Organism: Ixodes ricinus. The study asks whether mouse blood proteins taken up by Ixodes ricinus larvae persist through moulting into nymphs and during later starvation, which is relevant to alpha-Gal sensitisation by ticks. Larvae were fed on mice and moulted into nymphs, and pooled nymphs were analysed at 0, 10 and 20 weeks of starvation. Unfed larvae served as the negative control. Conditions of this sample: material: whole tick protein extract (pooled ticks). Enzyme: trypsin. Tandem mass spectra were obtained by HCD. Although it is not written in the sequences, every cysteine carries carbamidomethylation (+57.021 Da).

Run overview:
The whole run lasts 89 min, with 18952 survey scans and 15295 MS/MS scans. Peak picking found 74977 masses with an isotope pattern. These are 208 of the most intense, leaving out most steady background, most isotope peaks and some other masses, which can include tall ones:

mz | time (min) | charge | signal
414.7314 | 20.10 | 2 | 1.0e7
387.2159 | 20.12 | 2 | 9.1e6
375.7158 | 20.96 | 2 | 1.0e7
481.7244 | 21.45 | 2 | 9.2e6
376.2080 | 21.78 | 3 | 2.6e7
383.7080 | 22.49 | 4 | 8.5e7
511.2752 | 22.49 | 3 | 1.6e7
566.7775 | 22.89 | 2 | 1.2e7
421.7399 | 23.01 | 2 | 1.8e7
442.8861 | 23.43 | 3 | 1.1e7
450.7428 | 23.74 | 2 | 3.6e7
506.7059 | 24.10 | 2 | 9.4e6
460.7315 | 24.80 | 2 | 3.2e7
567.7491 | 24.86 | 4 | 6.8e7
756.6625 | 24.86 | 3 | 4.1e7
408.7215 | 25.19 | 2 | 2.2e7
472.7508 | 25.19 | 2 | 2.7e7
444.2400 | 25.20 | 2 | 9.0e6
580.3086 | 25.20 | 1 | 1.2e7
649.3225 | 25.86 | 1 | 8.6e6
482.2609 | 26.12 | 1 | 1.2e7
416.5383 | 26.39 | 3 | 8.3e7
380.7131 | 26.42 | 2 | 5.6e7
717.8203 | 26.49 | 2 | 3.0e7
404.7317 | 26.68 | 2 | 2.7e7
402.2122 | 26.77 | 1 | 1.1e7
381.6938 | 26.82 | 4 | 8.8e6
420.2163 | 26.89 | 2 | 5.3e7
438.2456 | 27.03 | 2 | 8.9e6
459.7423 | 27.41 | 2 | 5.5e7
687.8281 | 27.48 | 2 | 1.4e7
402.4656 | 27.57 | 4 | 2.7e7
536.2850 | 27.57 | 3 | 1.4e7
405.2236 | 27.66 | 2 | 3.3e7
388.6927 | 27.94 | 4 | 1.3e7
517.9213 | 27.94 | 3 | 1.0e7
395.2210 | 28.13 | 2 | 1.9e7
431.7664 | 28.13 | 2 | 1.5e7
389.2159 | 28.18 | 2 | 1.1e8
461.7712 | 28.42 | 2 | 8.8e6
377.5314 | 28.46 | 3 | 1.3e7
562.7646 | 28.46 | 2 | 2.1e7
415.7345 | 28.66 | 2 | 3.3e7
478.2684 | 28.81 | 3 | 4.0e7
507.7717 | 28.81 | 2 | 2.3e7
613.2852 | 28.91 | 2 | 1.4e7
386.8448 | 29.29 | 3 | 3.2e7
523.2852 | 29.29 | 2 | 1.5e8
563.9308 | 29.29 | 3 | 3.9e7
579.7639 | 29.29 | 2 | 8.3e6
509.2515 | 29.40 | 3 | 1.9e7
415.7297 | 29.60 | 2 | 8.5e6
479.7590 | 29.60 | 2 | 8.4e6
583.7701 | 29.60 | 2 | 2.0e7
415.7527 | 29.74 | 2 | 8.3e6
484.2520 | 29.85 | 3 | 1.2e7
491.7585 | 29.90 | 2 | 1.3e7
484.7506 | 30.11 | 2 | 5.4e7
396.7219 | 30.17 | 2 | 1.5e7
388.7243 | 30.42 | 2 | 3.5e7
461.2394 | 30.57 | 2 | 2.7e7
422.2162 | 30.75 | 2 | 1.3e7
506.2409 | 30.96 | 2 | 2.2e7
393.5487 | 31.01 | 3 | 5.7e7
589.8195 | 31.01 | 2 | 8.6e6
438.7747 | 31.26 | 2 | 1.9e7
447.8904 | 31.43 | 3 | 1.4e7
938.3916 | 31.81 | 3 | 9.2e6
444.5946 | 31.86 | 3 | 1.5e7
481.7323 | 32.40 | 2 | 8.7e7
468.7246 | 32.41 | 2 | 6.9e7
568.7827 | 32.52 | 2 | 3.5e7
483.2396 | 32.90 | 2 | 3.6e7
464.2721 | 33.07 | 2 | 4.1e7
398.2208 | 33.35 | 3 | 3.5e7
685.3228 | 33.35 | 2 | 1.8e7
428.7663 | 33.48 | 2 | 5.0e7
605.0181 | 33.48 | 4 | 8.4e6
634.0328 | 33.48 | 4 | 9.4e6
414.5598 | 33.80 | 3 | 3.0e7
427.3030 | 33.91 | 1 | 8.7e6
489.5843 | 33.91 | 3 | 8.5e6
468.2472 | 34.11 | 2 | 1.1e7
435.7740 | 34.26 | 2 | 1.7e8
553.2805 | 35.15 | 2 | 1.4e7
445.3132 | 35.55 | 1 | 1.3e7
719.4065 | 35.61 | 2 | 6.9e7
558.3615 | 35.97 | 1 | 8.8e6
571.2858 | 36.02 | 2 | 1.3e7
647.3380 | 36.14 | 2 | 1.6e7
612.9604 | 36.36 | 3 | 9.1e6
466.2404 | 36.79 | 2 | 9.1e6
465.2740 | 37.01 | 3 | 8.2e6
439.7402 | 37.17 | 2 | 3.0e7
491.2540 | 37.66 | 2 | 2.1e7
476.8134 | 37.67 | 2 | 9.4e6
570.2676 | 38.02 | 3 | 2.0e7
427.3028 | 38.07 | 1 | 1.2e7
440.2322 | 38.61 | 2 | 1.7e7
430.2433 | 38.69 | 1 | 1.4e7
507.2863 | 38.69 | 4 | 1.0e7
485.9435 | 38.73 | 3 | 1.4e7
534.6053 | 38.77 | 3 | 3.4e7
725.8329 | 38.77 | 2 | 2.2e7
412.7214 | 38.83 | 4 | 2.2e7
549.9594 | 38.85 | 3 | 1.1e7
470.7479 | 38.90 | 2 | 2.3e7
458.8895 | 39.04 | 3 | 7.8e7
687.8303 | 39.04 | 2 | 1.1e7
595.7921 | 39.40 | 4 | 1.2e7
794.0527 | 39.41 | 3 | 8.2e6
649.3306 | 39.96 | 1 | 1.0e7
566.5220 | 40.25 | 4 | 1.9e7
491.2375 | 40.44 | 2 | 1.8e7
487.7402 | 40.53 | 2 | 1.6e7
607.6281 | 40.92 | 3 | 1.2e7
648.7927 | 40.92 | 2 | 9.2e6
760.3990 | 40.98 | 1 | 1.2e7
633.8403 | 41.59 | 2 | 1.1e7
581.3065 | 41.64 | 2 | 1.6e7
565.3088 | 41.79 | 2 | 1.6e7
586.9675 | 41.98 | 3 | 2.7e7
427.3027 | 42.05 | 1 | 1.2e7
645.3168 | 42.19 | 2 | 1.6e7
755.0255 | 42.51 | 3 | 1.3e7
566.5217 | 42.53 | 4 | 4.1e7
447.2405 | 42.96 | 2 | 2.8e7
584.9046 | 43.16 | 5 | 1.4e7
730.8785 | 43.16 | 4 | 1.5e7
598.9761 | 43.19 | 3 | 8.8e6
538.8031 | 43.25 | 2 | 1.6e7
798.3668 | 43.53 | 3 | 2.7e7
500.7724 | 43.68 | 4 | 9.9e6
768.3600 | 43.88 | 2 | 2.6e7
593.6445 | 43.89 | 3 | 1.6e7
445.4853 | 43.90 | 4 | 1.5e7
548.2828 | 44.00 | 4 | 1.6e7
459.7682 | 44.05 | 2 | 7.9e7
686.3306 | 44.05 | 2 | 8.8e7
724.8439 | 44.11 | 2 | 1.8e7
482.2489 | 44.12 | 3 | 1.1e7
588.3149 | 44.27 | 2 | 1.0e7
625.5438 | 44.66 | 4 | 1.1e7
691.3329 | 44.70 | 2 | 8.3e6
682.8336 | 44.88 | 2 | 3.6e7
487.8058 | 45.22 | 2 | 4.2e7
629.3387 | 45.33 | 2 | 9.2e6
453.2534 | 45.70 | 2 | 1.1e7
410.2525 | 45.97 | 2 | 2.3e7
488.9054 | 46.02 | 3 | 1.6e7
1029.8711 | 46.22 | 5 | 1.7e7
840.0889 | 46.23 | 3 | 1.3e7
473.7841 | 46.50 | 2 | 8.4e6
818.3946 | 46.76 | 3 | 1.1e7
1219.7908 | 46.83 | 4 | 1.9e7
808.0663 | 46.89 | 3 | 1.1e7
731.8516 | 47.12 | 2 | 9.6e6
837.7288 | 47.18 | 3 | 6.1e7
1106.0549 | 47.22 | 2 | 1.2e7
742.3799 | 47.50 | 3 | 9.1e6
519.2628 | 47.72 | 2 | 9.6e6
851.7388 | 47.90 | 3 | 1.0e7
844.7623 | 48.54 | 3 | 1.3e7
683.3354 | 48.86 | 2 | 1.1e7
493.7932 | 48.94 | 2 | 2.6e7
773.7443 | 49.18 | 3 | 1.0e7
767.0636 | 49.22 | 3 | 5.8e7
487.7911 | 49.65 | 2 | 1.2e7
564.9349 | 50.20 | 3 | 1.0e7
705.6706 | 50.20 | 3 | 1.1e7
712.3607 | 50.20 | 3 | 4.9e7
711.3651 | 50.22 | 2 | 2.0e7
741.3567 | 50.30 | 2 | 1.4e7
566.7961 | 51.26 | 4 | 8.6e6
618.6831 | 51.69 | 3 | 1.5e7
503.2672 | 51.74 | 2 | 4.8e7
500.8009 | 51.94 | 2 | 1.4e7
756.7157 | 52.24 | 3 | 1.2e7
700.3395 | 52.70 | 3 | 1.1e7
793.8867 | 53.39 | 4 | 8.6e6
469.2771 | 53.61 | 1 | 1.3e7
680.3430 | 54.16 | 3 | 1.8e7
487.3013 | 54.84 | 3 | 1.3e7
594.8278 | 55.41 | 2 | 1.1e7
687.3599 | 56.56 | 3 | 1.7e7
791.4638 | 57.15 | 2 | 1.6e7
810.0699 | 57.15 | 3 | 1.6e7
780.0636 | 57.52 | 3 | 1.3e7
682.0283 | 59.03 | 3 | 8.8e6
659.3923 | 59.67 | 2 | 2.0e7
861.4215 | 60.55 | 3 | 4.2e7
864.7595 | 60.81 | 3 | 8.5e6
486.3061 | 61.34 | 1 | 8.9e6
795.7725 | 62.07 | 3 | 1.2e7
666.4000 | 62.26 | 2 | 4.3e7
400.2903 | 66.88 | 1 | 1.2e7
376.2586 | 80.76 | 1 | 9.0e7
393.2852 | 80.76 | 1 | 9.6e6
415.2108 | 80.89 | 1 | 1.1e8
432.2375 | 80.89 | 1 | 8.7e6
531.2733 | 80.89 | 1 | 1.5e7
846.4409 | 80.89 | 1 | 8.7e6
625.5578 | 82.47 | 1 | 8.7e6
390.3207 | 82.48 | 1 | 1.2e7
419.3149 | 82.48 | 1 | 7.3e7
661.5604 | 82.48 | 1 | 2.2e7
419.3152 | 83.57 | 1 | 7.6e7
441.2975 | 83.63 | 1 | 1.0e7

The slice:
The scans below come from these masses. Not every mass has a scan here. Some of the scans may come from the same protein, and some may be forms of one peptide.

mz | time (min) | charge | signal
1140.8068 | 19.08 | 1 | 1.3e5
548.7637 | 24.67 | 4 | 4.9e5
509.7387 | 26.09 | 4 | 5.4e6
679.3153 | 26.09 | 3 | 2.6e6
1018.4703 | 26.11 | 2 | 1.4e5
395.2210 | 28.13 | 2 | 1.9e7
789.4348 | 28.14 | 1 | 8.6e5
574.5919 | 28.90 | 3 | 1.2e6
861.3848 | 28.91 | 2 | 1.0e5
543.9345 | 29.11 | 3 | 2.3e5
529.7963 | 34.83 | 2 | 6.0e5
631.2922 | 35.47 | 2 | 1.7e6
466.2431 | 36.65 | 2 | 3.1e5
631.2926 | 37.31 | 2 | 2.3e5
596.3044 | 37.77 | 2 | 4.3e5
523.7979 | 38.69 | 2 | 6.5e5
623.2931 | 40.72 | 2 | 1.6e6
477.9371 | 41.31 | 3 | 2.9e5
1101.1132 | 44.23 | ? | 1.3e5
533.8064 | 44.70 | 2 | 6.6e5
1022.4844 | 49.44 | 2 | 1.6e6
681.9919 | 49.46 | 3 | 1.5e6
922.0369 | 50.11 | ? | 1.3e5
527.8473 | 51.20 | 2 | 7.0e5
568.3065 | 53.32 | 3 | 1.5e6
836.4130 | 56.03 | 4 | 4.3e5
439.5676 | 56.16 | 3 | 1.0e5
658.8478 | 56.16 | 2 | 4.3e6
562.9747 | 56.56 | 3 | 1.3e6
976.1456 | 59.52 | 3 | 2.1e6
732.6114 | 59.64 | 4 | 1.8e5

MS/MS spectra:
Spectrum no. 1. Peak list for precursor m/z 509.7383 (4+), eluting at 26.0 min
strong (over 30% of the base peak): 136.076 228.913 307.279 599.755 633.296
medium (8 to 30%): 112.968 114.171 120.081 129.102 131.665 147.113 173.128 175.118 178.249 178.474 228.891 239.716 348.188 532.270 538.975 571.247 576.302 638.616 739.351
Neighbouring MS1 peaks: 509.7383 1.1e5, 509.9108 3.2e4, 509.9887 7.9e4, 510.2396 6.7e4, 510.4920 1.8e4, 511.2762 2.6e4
Ions assigned: 147.113 [y_1 +K] | 348.188 [y_3 +SN] | 576.302 [y_5 +DI] | 739.351 [b_7] | 571.247 [b_11²⁺] | 599.755 [b_12²⁺ +G] | 129.102 [y_1-H2O] | 136.076 [imm Y]
Assignment: GTRGEHTESEGGVYDISNK
P(correct): 0.90
Protein: Arginine kinase (A0A131Y4M7)

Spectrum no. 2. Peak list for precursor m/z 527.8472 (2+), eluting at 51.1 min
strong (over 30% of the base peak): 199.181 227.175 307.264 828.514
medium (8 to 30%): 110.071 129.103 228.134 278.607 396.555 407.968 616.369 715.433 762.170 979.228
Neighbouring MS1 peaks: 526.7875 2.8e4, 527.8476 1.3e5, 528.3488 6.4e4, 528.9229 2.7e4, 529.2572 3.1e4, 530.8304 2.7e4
Ions assigned: 616.369 [y_5] | 715.433 [y_6 +V] | 828.514 [y_7 +L] | 227.175 [b_2 +LL] | 129.103 [y_1-H2O] | 199.181 [a_2] | 228.134 [internal VQ]
Assignment: LLLVQEVLK
P(correct): 0.90
Protein: (S)-3-amino-2-methylpropionate transaminase (A0A131Y1T7)

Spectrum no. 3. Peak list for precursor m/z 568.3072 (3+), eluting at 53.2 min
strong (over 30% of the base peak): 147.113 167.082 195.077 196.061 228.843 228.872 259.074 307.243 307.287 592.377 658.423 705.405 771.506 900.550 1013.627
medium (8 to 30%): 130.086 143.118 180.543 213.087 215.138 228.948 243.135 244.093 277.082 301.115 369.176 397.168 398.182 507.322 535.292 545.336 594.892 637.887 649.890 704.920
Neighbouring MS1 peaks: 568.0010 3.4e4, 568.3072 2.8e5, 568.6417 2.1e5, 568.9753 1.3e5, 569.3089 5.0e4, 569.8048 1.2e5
Ions assigned: 147.113 [y_1 +K] | 545.336 [y_4 +RLE] | 658.423 [y_5 +I] | 771.506 [y_6 +L] | 900.550 [y_7 +E] | 1013.627 [y_8 +L] | 507.322 [y_8²⁺] | 592.377 [y_10²⁺ +GI] | 649.890 [y_11²⁺ +D] | 277.082 [b_2 +EM[+15.9949]] | 130.086 [y_1-NH3] | 704.920 [y_12-H2O²⁺] | 705.405 [y_12-NH3²⁺] | 213.087 [b_2-CH4SO] | 259.074 [b_2-H2O] | 215.138 [internal LE-CO] | 243.135 [internal LE] | 244.093 [internal QD] | 301.115 [internal QDG]
Assignment: EM[+15.9949]QDGILELIRLEK
P(correct): 0.99
Protein: Arginine kinase (A0A131Y4M7)

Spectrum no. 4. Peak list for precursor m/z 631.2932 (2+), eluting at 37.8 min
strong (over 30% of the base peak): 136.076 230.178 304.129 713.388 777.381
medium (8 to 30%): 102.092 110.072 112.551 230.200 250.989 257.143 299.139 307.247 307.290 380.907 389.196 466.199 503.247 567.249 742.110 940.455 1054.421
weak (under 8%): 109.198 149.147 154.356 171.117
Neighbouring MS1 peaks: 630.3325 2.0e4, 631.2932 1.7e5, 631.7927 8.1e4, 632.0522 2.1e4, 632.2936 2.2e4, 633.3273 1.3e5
Ions assigned: 466.199 [y_4] | 567.249 [y_5 +T] | 777.381 [y_7 +PL] | 389.196 [y_7²⁺] | 940.455 [y_8 +Y] | 503.247 [y_5-CH4SO] | 713.388 [y_7-CH4SO] | 304.129 [b_3-H2O] | 136.076 [imm Y]
Assignment: GTYYPLTGM[+15.9949]DK
P(correct): 0.90
Protein: Arginine kinase (A0A131Y4M7)

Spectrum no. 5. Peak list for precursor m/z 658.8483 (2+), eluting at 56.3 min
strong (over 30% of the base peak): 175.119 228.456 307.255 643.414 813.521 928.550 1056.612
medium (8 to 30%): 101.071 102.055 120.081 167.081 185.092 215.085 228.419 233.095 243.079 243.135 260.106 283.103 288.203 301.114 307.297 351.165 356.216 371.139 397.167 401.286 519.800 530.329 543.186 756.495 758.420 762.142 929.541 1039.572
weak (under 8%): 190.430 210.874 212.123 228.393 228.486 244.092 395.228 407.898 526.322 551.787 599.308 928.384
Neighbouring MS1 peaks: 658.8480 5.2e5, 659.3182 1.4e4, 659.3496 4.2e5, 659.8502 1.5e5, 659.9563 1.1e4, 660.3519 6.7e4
Ions assigned: 175.119 [y_1 +R] | 288.203 [y_2 +I] | 401.286 [y_3 +L] | 530.329 [y_4 +E] | 643.414 [y_5 +L] | 756.495 [y_6 +I] | 813.521 [y_7 +G] | 928.550 [y_8 +D] | 1056.612 [y_9 +Q] | 1039.572 [y_9-NH3] | 519.800 [y_9-H2O²⁺] | 243.079 [b_2-H2O] | 371.139 [b_3-H2O] | 543.186 [b_5-H2O] | 102.055 [a_1] | 233.095 [a_2] | 243.135 [internal LE] | 244.092 [internal QD] | 260.106 [internal MQ] | 301.114 [internal QDG] | 356.216 [internal ILE] | 101.071 [imm Q]
Assignment: EMQDGILELIR
P(correct): 0.99
Protein: Arginine kinase (A0A131Y4M7)

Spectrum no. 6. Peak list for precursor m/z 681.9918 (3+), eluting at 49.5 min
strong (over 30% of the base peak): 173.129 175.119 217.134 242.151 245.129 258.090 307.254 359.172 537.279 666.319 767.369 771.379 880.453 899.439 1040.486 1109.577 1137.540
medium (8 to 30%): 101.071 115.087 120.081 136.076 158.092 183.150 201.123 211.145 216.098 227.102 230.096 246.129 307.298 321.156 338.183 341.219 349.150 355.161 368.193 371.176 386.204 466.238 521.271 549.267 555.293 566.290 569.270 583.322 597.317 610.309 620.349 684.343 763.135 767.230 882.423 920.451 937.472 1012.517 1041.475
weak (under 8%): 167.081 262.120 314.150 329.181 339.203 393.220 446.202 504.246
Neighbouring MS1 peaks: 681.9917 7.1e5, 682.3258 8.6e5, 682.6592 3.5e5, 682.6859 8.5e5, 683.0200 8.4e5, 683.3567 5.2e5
Ions assigned: 175.119 [y_1 +R] | 338.183 [y_2 +Y] | 466.238 [y_3 +Q] | 537.279 [y_4 +A] | 666.319 [y_5 +E] | 767.369 [y_6 +T] | 880.453 [y_7 +L] | 1040.486 [y_8 +C] | 1137.540 [y_9 +P] | 569.270 [y_9²⁺] | 201.123 [b_2 +SL] | 329.181 [b_3 +Q] | 386.204 [b_4 +G] | 549.267 [b_5 +Y] | 158.092 [y_1-NH3] | 321.156 [y_2-NH3] | 368.193 [b_4-H2O] | 173.129 [a_2] | 521.271 [a_5] | 217.134 [internal PF-CO] | 230.096 [internal PC-CO] | 242.151 [internal LQ] | 245.129 [internal PF] | 258.090 [internal PC] | 262.120 [internal FN] | 349.150 [internal QGY] | 359.172 [internal PFN] | 371.176 [internal PCL] | 446.202 [internal QGYP] | 101.071 [imm Q] | 120.081 [imm F] | 136.076 [imm Y]
Assignment: SLQGYPFNPCLTEAQYR
P(correct): 0.99
Protein: Arginine kinase (A0A131Y4M7)

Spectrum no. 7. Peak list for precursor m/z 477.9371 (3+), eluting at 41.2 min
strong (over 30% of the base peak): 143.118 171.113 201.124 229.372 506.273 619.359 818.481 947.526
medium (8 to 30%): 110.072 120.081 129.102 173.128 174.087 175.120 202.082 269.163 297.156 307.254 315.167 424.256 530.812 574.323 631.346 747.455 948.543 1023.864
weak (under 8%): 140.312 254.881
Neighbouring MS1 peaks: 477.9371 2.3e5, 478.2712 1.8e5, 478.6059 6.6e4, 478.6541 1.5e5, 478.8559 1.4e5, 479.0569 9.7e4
Ions assigned: 175.120 [y_1 +R] | 506.273 [y_4 +PFS] | 619.359 [y_5 +L] | 747.455 [y_6 +K] | 818.481 [y_7 +A] | 947.526 [y_8 +E] | 530.812 [y_9²⁺ +I] | 574.323 [y_10²⁺ +S] | 631.346 [y_11²⁺ +N] | 171.113 [b_2 +AV] | 143.118 [a_2] | 173.128 [internal SI-CO] | 174.087 [internal NS-CO] | 201.124 [internal SI] | 202.082 [internal NS] | 297.156 [internal NSI-H2O] | 315.167 [internal NSI] | 120.081 [imm F]
Assignment: AVNSIEAKLPFSR
P(correct): 0.99
Protein: Arginine kinase (A0A131Y4M7)

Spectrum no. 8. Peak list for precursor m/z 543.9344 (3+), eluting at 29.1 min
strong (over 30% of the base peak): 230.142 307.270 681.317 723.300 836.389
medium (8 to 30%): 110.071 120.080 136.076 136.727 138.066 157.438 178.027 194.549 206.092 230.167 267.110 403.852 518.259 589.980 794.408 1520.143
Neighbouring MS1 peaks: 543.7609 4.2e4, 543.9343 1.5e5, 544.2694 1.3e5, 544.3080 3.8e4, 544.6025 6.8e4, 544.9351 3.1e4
Ions assigned: 518.259 [y_4] | 681.317 [y_5 +Y] | 794.408 [y_6 +I] | 723.300 [b_7] | 836.389 [b_8 +I] | 110.071 [imm H] | 136.076 [imm Y]
Assignment: VHAENGDIIYENQK
P(correct): 0.90
Protein: dihydropyrimidinase (A0A147BQ55)

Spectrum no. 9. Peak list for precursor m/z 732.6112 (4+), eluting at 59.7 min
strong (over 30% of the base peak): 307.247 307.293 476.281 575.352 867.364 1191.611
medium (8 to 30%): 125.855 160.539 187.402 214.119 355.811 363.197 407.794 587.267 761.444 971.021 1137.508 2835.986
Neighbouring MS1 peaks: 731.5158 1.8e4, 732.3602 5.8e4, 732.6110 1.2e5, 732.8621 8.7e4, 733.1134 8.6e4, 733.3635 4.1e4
Ions assigned: 363.197 [y_3 +STR] | 476.281 [y_4 +I] | 575.352 [y_5 +V] | 1191.611 [y_10] | 867.364 [b_8]
Assignment: HPPTDFGDLNTLVNVDPEDQFVISTR picked at isotope +1
P(correct): 0.55
Protein: Arginine kinase (A0A131Y4M7), if the peptide is right

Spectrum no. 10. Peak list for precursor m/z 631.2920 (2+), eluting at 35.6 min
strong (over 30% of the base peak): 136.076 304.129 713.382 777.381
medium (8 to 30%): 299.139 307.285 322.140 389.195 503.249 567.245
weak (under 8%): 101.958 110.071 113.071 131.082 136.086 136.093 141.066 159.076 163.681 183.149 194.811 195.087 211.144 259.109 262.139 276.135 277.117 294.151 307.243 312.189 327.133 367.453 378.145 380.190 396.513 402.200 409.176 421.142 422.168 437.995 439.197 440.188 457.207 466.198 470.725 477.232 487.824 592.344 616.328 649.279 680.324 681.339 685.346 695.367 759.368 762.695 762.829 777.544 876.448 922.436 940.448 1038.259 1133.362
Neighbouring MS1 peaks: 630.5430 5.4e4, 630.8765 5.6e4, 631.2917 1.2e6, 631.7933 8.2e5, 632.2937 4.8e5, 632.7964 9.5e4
The same precursor as scan 4, but 2 min earlier. Recurring here: scan 4's y_4, y_5, y_7, y_7²⁺ and y_8.
Ions assigned: 262.139 [y_2 +DK] | 409.176 [y_3 +M[+15.9949]] | 466.198 [y_4 +G] | 567.245 [y_5 +T] | 680.324 [y_6 +L] | 777.381 [y_7 +P] | 389.195 [y_7²⁺] | 940.448 [y_8 +Y] | 470.725 [y_8²⁺] | 159.076 [b_2 +GT] | 322.140 [b_3 +Y] | 402.200 [y_4-CH4SO] | 503.249 [y_5-CH4SO] | 616.328 [y_6-CH4SO] | 713.382 [y_7-CH4SO] | 759.368 [y_7-H2O] | 380.190 [y_7-H2O²⁺] | 876.448 [y_8-CH4SO] | 922.436 [y_8-H2O] | 141.066 [b_2-H2O] | 304.129 [b_3-H2O] | 131.082 [a_2] | 183.149 [internal PL-CO] | 211.144 [internal PL] | 299.139 [internal YY-CO] | 312.189 [internal PLT] | 327.133 [internal YY] | 421.142 [internal TGM[+15.9949]D] | 136.076 [imm Y]
Assignment: GTYYPLTGM[+15.9949]DK
P(correct): 0.99
Protein: Arginine kinase (A0A131Y4M7)

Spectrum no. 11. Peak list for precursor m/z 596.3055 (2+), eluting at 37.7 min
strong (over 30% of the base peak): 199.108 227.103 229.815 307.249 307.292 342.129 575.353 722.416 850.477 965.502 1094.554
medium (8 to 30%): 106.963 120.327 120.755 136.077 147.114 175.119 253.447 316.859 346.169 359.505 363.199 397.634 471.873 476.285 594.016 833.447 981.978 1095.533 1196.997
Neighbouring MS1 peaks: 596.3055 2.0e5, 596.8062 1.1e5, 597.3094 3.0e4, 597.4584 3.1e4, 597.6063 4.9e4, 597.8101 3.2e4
Ions assigned: 175.119 [y_1 +R] | 363.199 [y_3 +ST] | 476.285 [y_4 +I] | 575.353 [y_5 +V] | 722.416 [y_6 +F] | 850.477 [y_7 +Q] | 965.502 [y_8 +D] | 1094.554 [y_9 +E] | 227.103 [b_2 +PE] | 342.129 [b_3 +D] | 346.169 [y_3-NH3] | 833.447 [y_7-NH3] | 199.108 [a_2]
Assignment: PEDQFVISTR
P(correct): 0.99
Protein: Arginine kinase (A0A131Y4M7)

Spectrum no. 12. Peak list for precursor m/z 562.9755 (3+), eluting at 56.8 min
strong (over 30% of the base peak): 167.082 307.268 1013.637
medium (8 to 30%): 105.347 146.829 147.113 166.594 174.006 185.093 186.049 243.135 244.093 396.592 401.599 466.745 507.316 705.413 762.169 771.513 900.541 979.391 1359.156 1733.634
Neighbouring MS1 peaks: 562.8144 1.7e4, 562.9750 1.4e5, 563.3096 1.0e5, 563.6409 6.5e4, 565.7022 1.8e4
Relative to scan 3, the neutral mass is about 16.00 Da lighter. Shared peaks include that scan's y_1, y_6, y_7, y_8 and y_8²⁺.
Ions assigned: 147.113 [y_1 +K] | 771.513 [y_6] | 900.541 [y_7 +E] | 1013.637 [y_8 +L] | 507.316 [y_8²⁺] | 705.413 [y_12-NH3²⁺]
Assignment: EMQDGILELIRLEK
P(correct): 0.90
Protein: Arginine kinase (A0A131Y4M7)

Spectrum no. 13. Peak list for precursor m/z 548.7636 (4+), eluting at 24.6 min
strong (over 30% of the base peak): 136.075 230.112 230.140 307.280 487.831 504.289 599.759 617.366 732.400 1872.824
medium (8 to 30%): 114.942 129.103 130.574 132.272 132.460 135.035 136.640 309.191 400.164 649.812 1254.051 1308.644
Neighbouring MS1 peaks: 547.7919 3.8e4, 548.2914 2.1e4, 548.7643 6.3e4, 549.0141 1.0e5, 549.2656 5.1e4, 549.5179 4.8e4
Relative to scan 1, this peptide measures about 156.10 Da heavier. Recurring here: scan 1's b_12²⁺. Moved by the same mass: that scan's y_3 to 504.289 (y_4 here), y_5 to 732.400 (y_6 here).
Ions assigned: 504.289 [y_4] | 309.191 [y_5²⁺ +I] | 732.400 [y_6 +D] | 599.759 [b_12²⁺] | 136.075 [imm Y]
Assignment: GTRGEHTESEGGVYDISNKR
P(correct): 0.60
Protein: Arginine kinase (A0A131Y4M7), if the peptide is right

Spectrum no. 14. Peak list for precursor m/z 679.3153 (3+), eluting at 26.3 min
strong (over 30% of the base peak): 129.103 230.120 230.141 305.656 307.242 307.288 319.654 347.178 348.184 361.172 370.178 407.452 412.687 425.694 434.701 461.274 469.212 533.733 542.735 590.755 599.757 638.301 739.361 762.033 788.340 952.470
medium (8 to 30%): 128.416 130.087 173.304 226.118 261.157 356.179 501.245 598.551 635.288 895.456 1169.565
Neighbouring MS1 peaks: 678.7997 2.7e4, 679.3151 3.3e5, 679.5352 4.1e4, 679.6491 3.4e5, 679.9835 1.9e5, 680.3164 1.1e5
Same neutral mass as scan 1, in a different charge state and at about the same time. The peaks in common include that scan's b_7, b_12²⁺ and y_3.
Ions assigned: 261.157 [y_2 +NK] | 348.184 [y_3 +S] | 461.274 [y_4 +I] | 895.456 [y_8] | 952.470 [y_9 +G] | 501.245 [b_5] | 638.301 [b_6 +H] | 319.654 [b_6²⁺] | 739.361 [b_7 +T] | 370.178 [b_7²⁺] | 434.701 [b_8²⁺ +E] | 542.735 [b_10²⁺ +SE] | 599.757 [b_12²⁺ +GG] | 788.340 [b_15²⁺ +VYD] | 129.103 [y_1-H2O] | 130.087 [y_1-NH3] | 361.172 [b_7-H2O²⁺] | 425.694 [b_8-H2O²⁺] | 469.212 [b_9-H2O²⁺] | 533.733 [b_10-H2O²⁺] | 590.755 [b_12-H2O²⁺]
Assignment: GTRGEHTESEGGVYDISNK
P(correct): 0.99
Protein: Arginine kinase (A0A131Y4M7)

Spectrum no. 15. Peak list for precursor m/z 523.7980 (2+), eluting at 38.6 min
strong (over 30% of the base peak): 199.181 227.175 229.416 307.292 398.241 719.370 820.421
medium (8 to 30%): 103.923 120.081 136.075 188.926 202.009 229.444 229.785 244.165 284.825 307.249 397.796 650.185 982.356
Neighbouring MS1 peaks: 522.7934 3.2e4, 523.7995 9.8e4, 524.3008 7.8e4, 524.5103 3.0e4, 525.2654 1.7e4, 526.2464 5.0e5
Ions assigned: 244.165 [y_2 +PK] | 398.241 [y_4 +PG] | 719.370 [y_7 +SSF] | 820.421 [y_8 +T] | 227.175 [b_2 +LL] | 199.181 [a_2] | 120.081 [imm F]
Assignment: LLTSSFPGPK
P(correct): 0.90
Protein: (S)-3-amino-2-methylpropionate transaminase (A0A131Y1T7)

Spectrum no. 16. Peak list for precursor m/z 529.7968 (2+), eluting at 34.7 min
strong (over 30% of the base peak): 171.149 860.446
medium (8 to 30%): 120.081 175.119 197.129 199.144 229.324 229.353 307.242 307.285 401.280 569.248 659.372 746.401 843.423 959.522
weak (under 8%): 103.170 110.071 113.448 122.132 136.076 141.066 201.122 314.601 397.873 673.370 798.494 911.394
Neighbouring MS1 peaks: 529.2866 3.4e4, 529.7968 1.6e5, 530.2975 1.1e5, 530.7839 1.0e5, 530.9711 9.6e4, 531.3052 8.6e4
Ions assigned: 175.119 [y_1 +R] | 401.280 [y_3 +LL] | 659.372 [y_5 +EE] | 746.401 [y_6 +S] | 860.446 [y_7 +N] | 959.522 [y_8 +V] | 199.144 [b_2 +VV] | 843.423 [y_7-NH3] | 171.149 [a_2]
Assignment: VVNSEELLR
P(correct): 0.99
Protein: (S)-3-amino-2-methylpropionate transaminase (A0A131Y1T7)

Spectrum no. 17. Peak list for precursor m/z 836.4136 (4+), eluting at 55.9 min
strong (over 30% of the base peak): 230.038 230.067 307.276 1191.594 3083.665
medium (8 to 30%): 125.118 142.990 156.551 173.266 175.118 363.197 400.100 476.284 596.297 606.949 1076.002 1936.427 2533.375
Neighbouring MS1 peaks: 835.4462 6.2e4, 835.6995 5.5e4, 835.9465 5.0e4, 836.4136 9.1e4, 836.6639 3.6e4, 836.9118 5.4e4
Ions assigned: 175.118 [y_1 +R] | 363.197 [y_3 +ST] | 476.284 [y_4 +I] | 1191.594 [y_10] | 596.297 [y_10²⁺] | 1076.002 [b_20²⁺]
Assignment: ATDKHPPTDFGDLNTLVNVDPEDQFVISTR picked at isotope +1
P(correct): 0.60
Protein: Arginine kinase (A0A131Y4M7), if the peptide is right

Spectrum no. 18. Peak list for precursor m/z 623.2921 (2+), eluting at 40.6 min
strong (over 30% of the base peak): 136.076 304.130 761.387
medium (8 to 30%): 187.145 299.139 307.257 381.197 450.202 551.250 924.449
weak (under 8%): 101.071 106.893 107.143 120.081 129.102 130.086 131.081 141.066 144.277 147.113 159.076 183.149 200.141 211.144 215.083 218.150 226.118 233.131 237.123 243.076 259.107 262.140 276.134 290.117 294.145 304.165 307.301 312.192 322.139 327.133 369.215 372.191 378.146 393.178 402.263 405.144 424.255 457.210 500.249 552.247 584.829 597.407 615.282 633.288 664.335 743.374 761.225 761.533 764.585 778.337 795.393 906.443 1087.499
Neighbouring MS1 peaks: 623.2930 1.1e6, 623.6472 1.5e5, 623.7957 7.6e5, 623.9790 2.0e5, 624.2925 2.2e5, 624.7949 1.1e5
Compared with scan 10, the neutral mass is about 16.00 Da lighter. Shared peaks include scan 10's b_2, b_3 and y_2. Shifted by that mass: scan 10's y_3 to 393.178, y_4 to 450.202, y_5 to 551.250, y_6 to 664.335, y_7 to 761.387.
Ions assigned: 147.113 [y_1 +K] | 262.140 [y_2 +D] | 393.178 [y_3 +M] | 450.202 [y_4 +G] | 551.250 [y_5 +T] | 664.335 [y_6 +L] | 761.387 [y_7 +P] | 381.197 [y_7²⁺] | 924.449 [y_8 +Y] | 159.076 [b_2 +GT] | 322.139 [b_3 +Y] | 129.102 [y_1-H2O] | 130.086 [y_1-NH3] | 743.374 [y_7-H2O] | 372.191 [y_7-H2O²⁺] | 906.443 [y_8-H2O] | 141.066 [b_2-H2O] | 304.130 [b_3-H2O] | 131.081 [a_2] | 294.145 [a_3] | 183.149 [internal PL-CO] | 211.144 [internal PL] | 290.117 [internal TGM] | 299.139 [internal YY-CO] | 312.192 [internal PLT] | 327.133 [internal YY] | 369.215 [internal PLTG] | 405.144 [internal TGMD] | 615.282 [internal PLTGMD] | 136.076 [imm Y]
Assignment: GTYYPLTGMDK
P(correct): 0.99
Protein: Arginine kinase (A0A131Y4M7)

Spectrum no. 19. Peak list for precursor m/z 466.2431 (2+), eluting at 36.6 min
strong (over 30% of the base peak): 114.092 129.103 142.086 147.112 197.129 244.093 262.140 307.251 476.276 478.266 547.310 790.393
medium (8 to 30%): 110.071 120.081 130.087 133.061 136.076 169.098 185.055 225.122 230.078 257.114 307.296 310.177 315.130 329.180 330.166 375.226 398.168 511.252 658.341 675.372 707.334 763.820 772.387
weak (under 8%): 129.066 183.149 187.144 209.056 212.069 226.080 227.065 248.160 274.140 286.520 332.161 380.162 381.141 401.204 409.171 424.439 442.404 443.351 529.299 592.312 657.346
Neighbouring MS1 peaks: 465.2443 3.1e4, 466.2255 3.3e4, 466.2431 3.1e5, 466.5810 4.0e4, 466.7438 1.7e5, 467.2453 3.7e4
Ions assigned: 147.112 [y_1 +K] | 262.140 [y_2 +D] | 375.226 [y_3 +L] | 476.276 [y_4 +T] | 547.310 [y_5 +A] | 675.372 [y_6 +Q] | 790.393 [y_7 +D] | 142.086 [b_1 +[+42.0106]-V] | 257.114 [b_2 +D] | 129.103 [y_1-H2O] | 130.087 [y_1-NH3] | 529.299 [y_5-H2O] | 657.346 [y_6-H2O] | 658.341 [y_6-NH3] | 329.180 [y_6-H2O²⁺] | 772.387 [y_7-H2O] | 114.092 [a_1] | 244.093 [internal DQ] | 315.130 [internal DQA] | 330.166 [internal TLD] | 401.204 [internal ATLD]
Assignment: [+42.0106]-VDQATLDK
P(correct): 0.90
Protein: Arginine kinase (A0A131Y4M7)

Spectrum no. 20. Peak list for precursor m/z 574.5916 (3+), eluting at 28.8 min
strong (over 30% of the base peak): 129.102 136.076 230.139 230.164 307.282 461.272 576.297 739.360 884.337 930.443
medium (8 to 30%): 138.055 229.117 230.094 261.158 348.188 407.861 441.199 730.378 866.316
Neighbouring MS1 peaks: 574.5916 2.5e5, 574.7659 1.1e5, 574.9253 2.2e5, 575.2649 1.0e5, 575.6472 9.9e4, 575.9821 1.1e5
Compared with scan 14, the neutral mass is about 314.17 Da lighter. The peaks in common include scan 14's y_2, y_3 and y_4.
Ions assigned: 261.158 [y_2 +NK] | 348.188 [y_3 +S] | 461.272 [y_4 +I] | 576.297 [y_5 +D] | 739.360 [y_6 +Y] | 884.337 [b_9] | 129.102 [y_1-H2O] | 866.316 [b_9-H2O] | 229.117 [internal DI] | 136.076 [imm Y]
Assignment: GEHTESEGGVYDISNK
P(correct): 0.90
Protein: Arginine kinase (A0A131Y4M7)

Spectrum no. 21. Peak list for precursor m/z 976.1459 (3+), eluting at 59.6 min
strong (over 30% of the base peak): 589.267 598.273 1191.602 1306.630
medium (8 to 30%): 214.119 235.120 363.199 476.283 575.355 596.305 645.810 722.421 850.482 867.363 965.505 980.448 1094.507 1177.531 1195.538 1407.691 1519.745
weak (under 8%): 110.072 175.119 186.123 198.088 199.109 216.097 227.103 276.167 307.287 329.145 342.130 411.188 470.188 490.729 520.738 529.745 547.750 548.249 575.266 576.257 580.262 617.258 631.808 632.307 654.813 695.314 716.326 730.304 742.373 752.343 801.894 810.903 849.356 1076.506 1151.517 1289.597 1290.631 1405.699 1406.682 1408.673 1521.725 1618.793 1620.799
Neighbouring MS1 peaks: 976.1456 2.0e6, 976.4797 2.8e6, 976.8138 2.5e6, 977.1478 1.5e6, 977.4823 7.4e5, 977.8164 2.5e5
Against scan 11, the neutral mass is about 1734.82 Da heavier. Recurring here: that scan's y_1, y_3, y_4, y_5, y_6, y_7 and y_8.
Ions assigned: 175.119 [y_1 +R] | 276.167 [y_2 +T] | 363.199 [y_3 +S] | 476.283 [y_4 +I] | 575.355 [y_5 +V] | 722.421 [y_6 +F] | 850.482 [y_7 +Q] | 965.505 [y_8 +D] | 1191.602 [y_10 +PE] | 596.305 [y_10²⁺] | 1306.630 [y_11 +D] | 1405.699 [y_12 +V] | 1519.745 [y_13 +N] | 1618.793 [y_14 +V] | 235.120 [b_2 +HP] | 548.249 [b_5 +PTD] | 695.314 [b_6 +F] | 752.343 [b_7 +G] | 867.363 [b_8 +D] | 980.448 [b_9 +L] | 490.729 [b_9²⁺] | 547.750 [b_10²⁺ +N] | 1195.538 [b_11 +T] | 598.273 [b_11²⁺] | 654.813 [b_12²⁺ +L] | 1407.691 [b_13 +V] | 1521.725 [b_14 +N] | 1620.799 [b_15 +V] | 810.903 [b_15²⁺] | 1289.597 [y_11-NH3] | 849.356 [b_8-H2O] | 1177.531 [b_11-H2O] | 589.267 [b_11-H2O²⁺] | 645.810 [b_12-H2O²⁺] | 801.894 [b_15-H2O²⁺] | 186.123 [internal VN-CO] | 198.088 [internal NT-H2O] | 199.109 [internal PT] | 214.119 [internal VN] | 216.097 [internal NT] | 227.103 [internal PE] | 329.145 [internal NVD] | 342.130 [internal DPE] | 411.188 [internal PPTD] | 470.188 [internal PEDQ] | 617.258 [internal PEDQF] | 716.326 [internal PEDQFV] | 110.072 [imm H]
Assignment: HPPTDFGDLNTLVNVDPEDQFVISTR
P(correct): 0.99
Protein: Arginine kinase (A0A131Y4M7)

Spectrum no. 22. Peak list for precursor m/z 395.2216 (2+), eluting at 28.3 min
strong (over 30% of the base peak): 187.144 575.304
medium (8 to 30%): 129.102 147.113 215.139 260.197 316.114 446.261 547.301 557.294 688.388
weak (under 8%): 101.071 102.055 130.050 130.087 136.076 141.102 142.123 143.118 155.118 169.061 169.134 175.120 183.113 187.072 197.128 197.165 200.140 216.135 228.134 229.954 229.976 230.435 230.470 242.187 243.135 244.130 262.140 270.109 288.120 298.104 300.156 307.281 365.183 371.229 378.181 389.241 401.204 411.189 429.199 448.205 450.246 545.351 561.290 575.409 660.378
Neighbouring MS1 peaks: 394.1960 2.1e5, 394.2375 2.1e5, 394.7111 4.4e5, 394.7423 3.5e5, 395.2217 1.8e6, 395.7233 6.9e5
Ions assigned: 147.113 [y_1 +K] | 260.197 [y_2 +L] | 389.241 [y_3 +E] | 446.261 [y_4 +G] | 575.304 [y_5 +E] | 688.388 [y_6 +L] | 215.139 [b_2 +TL] | 401.204 [b_4 +EG] | 129.102 [y_1-H2O] | 130.087 [y_1-NH3] | 242.187 [y_2-H2O] | 371.229 [y_3-H2O] | 557.294 [y_5-H2O] | 197.128 [b_2-H2O] | 187.144 [a_2] | 169.061 [internal EG-H2O] | 187.072 [internal EG] | 243.135 [internal LE] | 298.104 [internal EGE-H2O] | 300.156 [internal LEG] | 316.114 [internal EGE] | 429.199 [internal LEGE] | 102.055 [imm E]
Assignment: TLEGELK
P(correct): 0.99
Protein: Arginine kinase (A0A131Y4M7)

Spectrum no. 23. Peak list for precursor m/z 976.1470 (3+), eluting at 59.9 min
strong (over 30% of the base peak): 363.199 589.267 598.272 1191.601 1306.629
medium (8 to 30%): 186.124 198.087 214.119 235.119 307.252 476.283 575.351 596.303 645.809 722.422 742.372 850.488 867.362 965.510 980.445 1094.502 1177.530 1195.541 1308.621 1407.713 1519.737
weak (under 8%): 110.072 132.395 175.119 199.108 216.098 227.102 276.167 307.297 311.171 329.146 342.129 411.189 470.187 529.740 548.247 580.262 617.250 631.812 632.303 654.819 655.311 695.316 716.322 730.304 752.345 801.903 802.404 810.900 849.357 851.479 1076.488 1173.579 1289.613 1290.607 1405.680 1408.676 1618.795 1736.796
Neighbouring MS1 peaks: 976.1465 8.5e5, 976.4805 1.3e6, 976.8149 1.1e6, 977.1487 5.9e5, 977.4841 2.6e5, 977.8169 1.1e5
Same precursor as scan 21 and at about the same time. Shared peaks include scan 21's y_7, y_8, y_10, y_10²⁺, y_11, y_12, y_13 and y_14.
Ions assigned: 175.119 [y_1 +R] | 276.167 [y_2 +T] | 363.199 [y_3 +S] | 476.283 [y_4 +I] | 575.351 [y_5 +V] | 722.422 [y_6 +F] | 850.488 [y_7 +Q] | 965.510 [y_8 +D] | 1191.601 [y_10 +PE] | 596.303 [y_10²⁺] | 1306.629 [y_11 +D] | 1405.680 [y_12 +V] | 1519.737 [y_13 +N] | 1618.795 [y_14 +V] | 235.119 [b_2 +HP] | 548.247 [b_5 +PTD] | 695.316 [b_6 +F] | 752.345 [b_7 +G] | 867.362 [b_8 +D] | 980.445 [b_9 +L] | 1094.502 [b_10 +N] | 1195.541 [b_11 +T] | 598.272 [b_11²⁺] | 1308.621 [b_12 +L] | 654.819 [b_12²⁺] | 810.900 [b_15²⁺ +VNV] | 1173.579 [y_10-H2O] | 1289.613 [y_11-NH3] | 849.357 [b_8-H2O] | 1076.488 [b_10-H2O] | 1177.530 [b_11-H2O] | 589.267 [b_11-H2O²⁺] | 1290.607 [b_12-H2O] | 645.809 [b_12-H2O²⁺] | 801.903 [b_15-H2O²⁺] | 186.124 [internal VN-CO] | 198.087 [internal NT-H2O] | 199.108 [internal PT] | 214.119 [internal VN] | 216.098 [internal NT] | 227.102 [internal PE] | 329.146 [internal NVD] | 342.129 [internal DPE] | 411.189 [internal PPTD] | 470.187 [internal PEDQ] | 716.322 [internal PEDQFV] | 110.072 [imm H] | 802.404 [b_15-H2O²⁺ isotope]
Assignment: HPPTDFGDLNTLVNVDPEDQFVISTR
P(correct): 0.99
Protein: Arginine kinase (A0A131Y4M7)

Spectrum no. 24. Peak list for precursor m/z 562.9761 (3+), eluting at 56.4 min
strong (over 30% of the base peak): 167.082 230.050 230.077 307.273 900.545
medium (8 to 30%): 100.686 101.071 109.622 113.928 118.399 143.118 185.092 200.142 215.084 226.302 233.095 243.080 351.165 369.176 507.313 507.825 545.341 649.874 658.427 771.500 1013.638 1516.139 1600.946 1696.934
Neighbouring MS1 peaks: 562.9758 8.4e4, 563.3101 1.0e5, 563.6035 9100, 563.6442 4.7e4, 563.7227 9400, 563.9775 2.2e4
Same precursor as scan 12 and at about the same time. Shared peaks include scan 12's y_6, y_7, y_8 and y_8²⁺.
Ions assigned: 545.341 [y_4] | 658.427 [y_5 +I] | 771.500 [y_6 +L] | 900.545 [y_7 +E] | 1013.638 [y_8 +L] | 507.313 [y_8²⁺] | 243.080 [b_2-H2O] | 233.095 [a_2] | 101.071 [imm Q]
Assignment: EMQDGILELIRLEK
P(correct): 0.90
Protein: Arginine kinase (A0A131Y4M7)

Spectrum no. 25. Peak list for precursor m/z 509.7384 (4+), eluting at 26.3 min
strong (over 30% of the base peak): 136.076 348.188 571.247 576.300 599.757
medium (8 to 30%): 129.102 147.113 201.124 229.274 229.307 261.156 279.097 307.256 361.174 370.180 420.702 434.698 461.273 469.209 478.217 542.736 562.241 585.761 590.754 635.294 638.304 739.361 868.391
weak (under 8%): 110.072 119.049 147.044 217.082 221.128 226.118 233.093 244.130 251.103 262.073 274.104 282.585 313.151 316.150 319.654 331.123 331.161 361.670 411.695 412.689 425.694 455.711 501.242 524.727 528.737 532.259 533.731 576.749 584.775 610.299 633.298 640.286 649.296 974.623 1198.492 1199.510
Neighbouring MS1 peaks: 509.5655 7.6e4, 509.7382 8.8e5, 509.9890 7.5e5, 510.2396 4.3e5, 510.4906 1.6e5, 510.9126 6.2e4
Same precursor as scan 1 and at about the same time. Recurring here: scan 1's b_11²⁺, b_12²⁺, y_1, y_3 and y_5.
Ions assigned: 147.113 [y_1 +K] | 261.156 [y_2 +N] | 348.188 [y_3 +S] | 461.273 [y_4 +I] | 576.300 [y_5 +D] | 584.775 [y_11²⁺] | 501.242 [b_5] | 638.304 [b_6 +H] | 319.654 [b_6²⁺] | 370.180 [b_7²⁺ +T] | 868.391 [b_8 +E] | 434.698 [b_8²⁺] | 478.217 [b_9²⁺ +S] | 542.736 [b_10²⁺ +E] | 571.247 [b_11²⁺ +G] | 599.757 [b_12²⁺ +G] | 649.296 [b_13²⁺ +V] | 129.102 [y_1-H2O] | 244.130 [y_2-NH3] | 331.161 [y_3-NH3] | 532.259 [y_10-H2O²⁺] | 361.174 [b_7-H2O²⁺] | 361.670 [b_7-NH3²⁺] | 425.694 [b_8-H2O²⁺] | 469.209 [b_9-H2O²⁺] | 533.731 [b_10-H2O²⁺] | 562.241 [b_11-H2O²⁺] | 590.754 [b_12-H2O²⁺] | 640.286 [b_13-H2O²⁺] | 201.124 [internal IS] | 217.082 [internal ES] | 251.103 [internal YD-CO] | 274.104 [internal SEG] | 279.097 [internal YD] | 316.150 [internal DIS] | 331.123 [internal SEGG] | 110.072 [imm H] | 136.076 [imm Y]
Assignment: GTRGEHTESEGGVYDISNK
P(correct): 0.99
Protein: Arginine kinase (A0A131Y4M7)

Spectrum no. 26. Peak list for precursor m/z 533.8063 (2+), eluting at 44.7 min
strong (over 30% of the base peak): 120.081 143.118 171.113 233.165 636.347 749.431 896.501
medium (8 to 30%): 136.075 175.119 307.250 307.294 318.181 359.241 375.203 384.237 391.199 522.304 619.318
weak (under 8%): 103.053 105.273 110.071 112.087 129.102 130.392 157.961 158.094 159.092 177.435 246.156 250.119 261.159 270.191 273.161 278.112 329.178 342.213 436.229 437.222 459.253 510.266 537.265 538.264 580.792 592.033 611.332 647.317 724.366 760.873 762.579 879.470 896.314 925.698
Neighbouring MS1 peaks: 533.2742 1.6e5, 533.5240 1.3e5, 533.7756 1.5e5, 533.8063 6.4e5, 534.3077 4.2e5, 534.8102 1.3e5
Ions assigned: 175.119 [y_1 +R] | 246.156 [y_2 +A] | 359.241 [y_3 +I] | 522.304 [y_4 +Y] | 636.347 [y_5 +N] | 749.431 [y_6 +I] | 896.501 [y_7 +F] | 171.113 [b_2 +AV] | 318.181 [b_3 +F] | 158.094 [y_1-NH3] | 342.213 [y_3-NH3] | 619.318 [y_5-NH3] | 879.470 [y_7-NH3] | 143.118 [a_2] | 233.165 [internal FI-CO] | 250.119 [internal NY-CO] | 261.159 [internal FI] | 278.112 [internal NY] | 375.203 [internal FIN] | 391.199 [internal INY] | 538.264 [internal FINY] | 112.087 [imm R-NH3] | 120.081 [imm F] | 136.075 [imm Y]
Assignment: AVFINYIAR
P(correct): 0.99
Protein: (S)-3-amino-2-methylpropionate transaminase (A0A131Y1T7)

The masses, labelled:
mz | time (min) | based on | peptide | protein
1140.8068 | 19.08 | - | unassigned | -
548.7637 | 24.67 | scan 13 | GTRGEHTESEGGVYDISNKR (uncertain) | Arginine kinase (A0A131Y4M7), if the peptide is right
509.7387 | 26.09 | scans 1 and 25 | GTRGEHTESEGGVYDISNK | Arginine kinase (A0A131Y4M7)
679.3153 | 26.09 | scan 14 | GTRGEHTESEGGVYDISNK | Arginine kinase (A0A131Y4M7)
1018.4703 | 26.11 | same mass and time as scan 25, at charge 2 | GTRGEHTESEGGVYDISNK | Arginine kinase (A0A131Y4M7)
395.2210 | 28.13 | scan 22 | TLEGELK | Arginine kinase (A0A131Y4M7)
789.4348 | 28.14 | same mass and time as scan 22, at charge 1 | TLEGELK | Arginine kinase (A0A131Y4M7)
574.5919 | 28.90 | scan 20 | GEHTESEGGVYDISNK | Arginine kinase (A0A131Y4M7)
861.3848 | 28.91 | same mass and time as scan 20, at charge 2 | GEHTESEGGVYDISNK | Arginine kinase (A0A131Y4M7)
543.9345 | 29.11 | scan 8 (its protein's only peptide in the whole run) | VHAENGDIIYENQK | dihydropyrimidinase (A0A147BQ55) (rests on one peptide)
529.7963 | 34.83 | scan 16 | VVNSEELLR | (S)-3-amino-2-methylpropionate transaminase (A0A131Y1T7)
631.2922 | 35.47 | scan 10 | GTYYPLTGM[+15.9949]DK | Arginine kinase (A0A131Y4M7)
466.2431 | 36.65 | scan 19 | [+42.0106]-VDQATLDK | Arginine kinase (A0A131Y4M7)
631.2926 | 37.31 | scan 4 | GTYYPLTGM[+15.9949]DK | Arginine kinase (A0A131Y4M7)
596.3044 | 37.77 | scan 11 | PEDQFVISTR | Arginine kinase (A0A131Y4M7)
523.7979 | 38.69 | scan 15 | LLTSSFPGPK | (S)-3-amino-2-methylpropionate transaminase (A0A131Y1T7)
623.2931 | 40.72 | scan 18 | GTYYPLTGMDK | Arginine kinase (A0A131Y4M7)
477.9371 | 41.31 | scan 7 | AVNSIEAKLPFSR | Arginine kinase (A0A131Y4M7)
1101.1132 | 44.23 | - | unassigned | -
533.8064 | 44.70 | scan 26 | AVFINYIAR | (S)-3-amino-2-methylpropionate transaminase (A0A131Y1T7)
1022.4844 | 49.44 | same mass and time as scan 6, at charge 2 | SLQGYPFNPCLTEAQYR | Arginine kinase (A0A131Y4M7)
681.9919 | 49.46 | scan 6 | SLQGYPFNPCLTEAQYR | Arginine kinase (A0A131Y4M7)
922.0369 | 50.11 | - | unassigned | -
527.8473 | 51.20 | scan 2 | LLLVQEVLK | (S)-3-amino-2-methylpropionate transaminase (A0A131Y1T7)
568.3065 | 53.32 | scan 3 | EM[+15.9949]QDGILELIRLEK | Arginine kinase (A0A131Y4M7)
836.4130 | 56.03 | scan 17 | ATDKHPPTDFGDLNTLVNVDPEDQFVISTR picked at isotope +1 (uncertain) | Arginine kinase (A0A131Y4M7), if the peptide is right
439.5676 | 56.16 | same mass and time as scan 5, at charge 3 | EMQDGILELIR | Arginine kinase (A0A131Y4M7)
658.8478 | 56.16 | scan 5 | EMQDGILELIR | Arginine kinase (A0A131Y4M7)
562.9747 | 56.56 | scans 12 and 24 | EMQDGILELIRLEK | Arginine kinase (A0A131Y4M7)
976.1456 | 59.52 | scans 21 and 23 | HPPTDFGDLNTLVNVDPEDQFVISTR | Arginine kinase (A0A131Y4M7)
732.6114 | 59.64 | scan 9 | HPPTDFGDLNTLVNVDPEDQFVISTR picked at isotope +1 (uncertain) | Arginine kinase (A0A131Y4M7), if the peptide is right

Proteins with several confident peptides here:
- Scans 1, 3, 4, 5, 6, 7, 10, 11, 12, 14, 18, 19, 20, 21, 22, 23, 24 and 25: 11 peptides of Arginine kinase (A0A131Y4M7). These scans cover residues 1-8, 98-123, 129-145, 157-174, 248-260, 309-327 and 340-353 of its 355 residues. Scans 9, 13 and 17 may belong here too.
- Scans 2, 15, 16 and 26: 4 peptides of (S)-3-amino-2-methylpropionate transaminase (A0A131Y1T7). These scans cover residues 48-57, 177-185 and 392-409 of its 503 residues.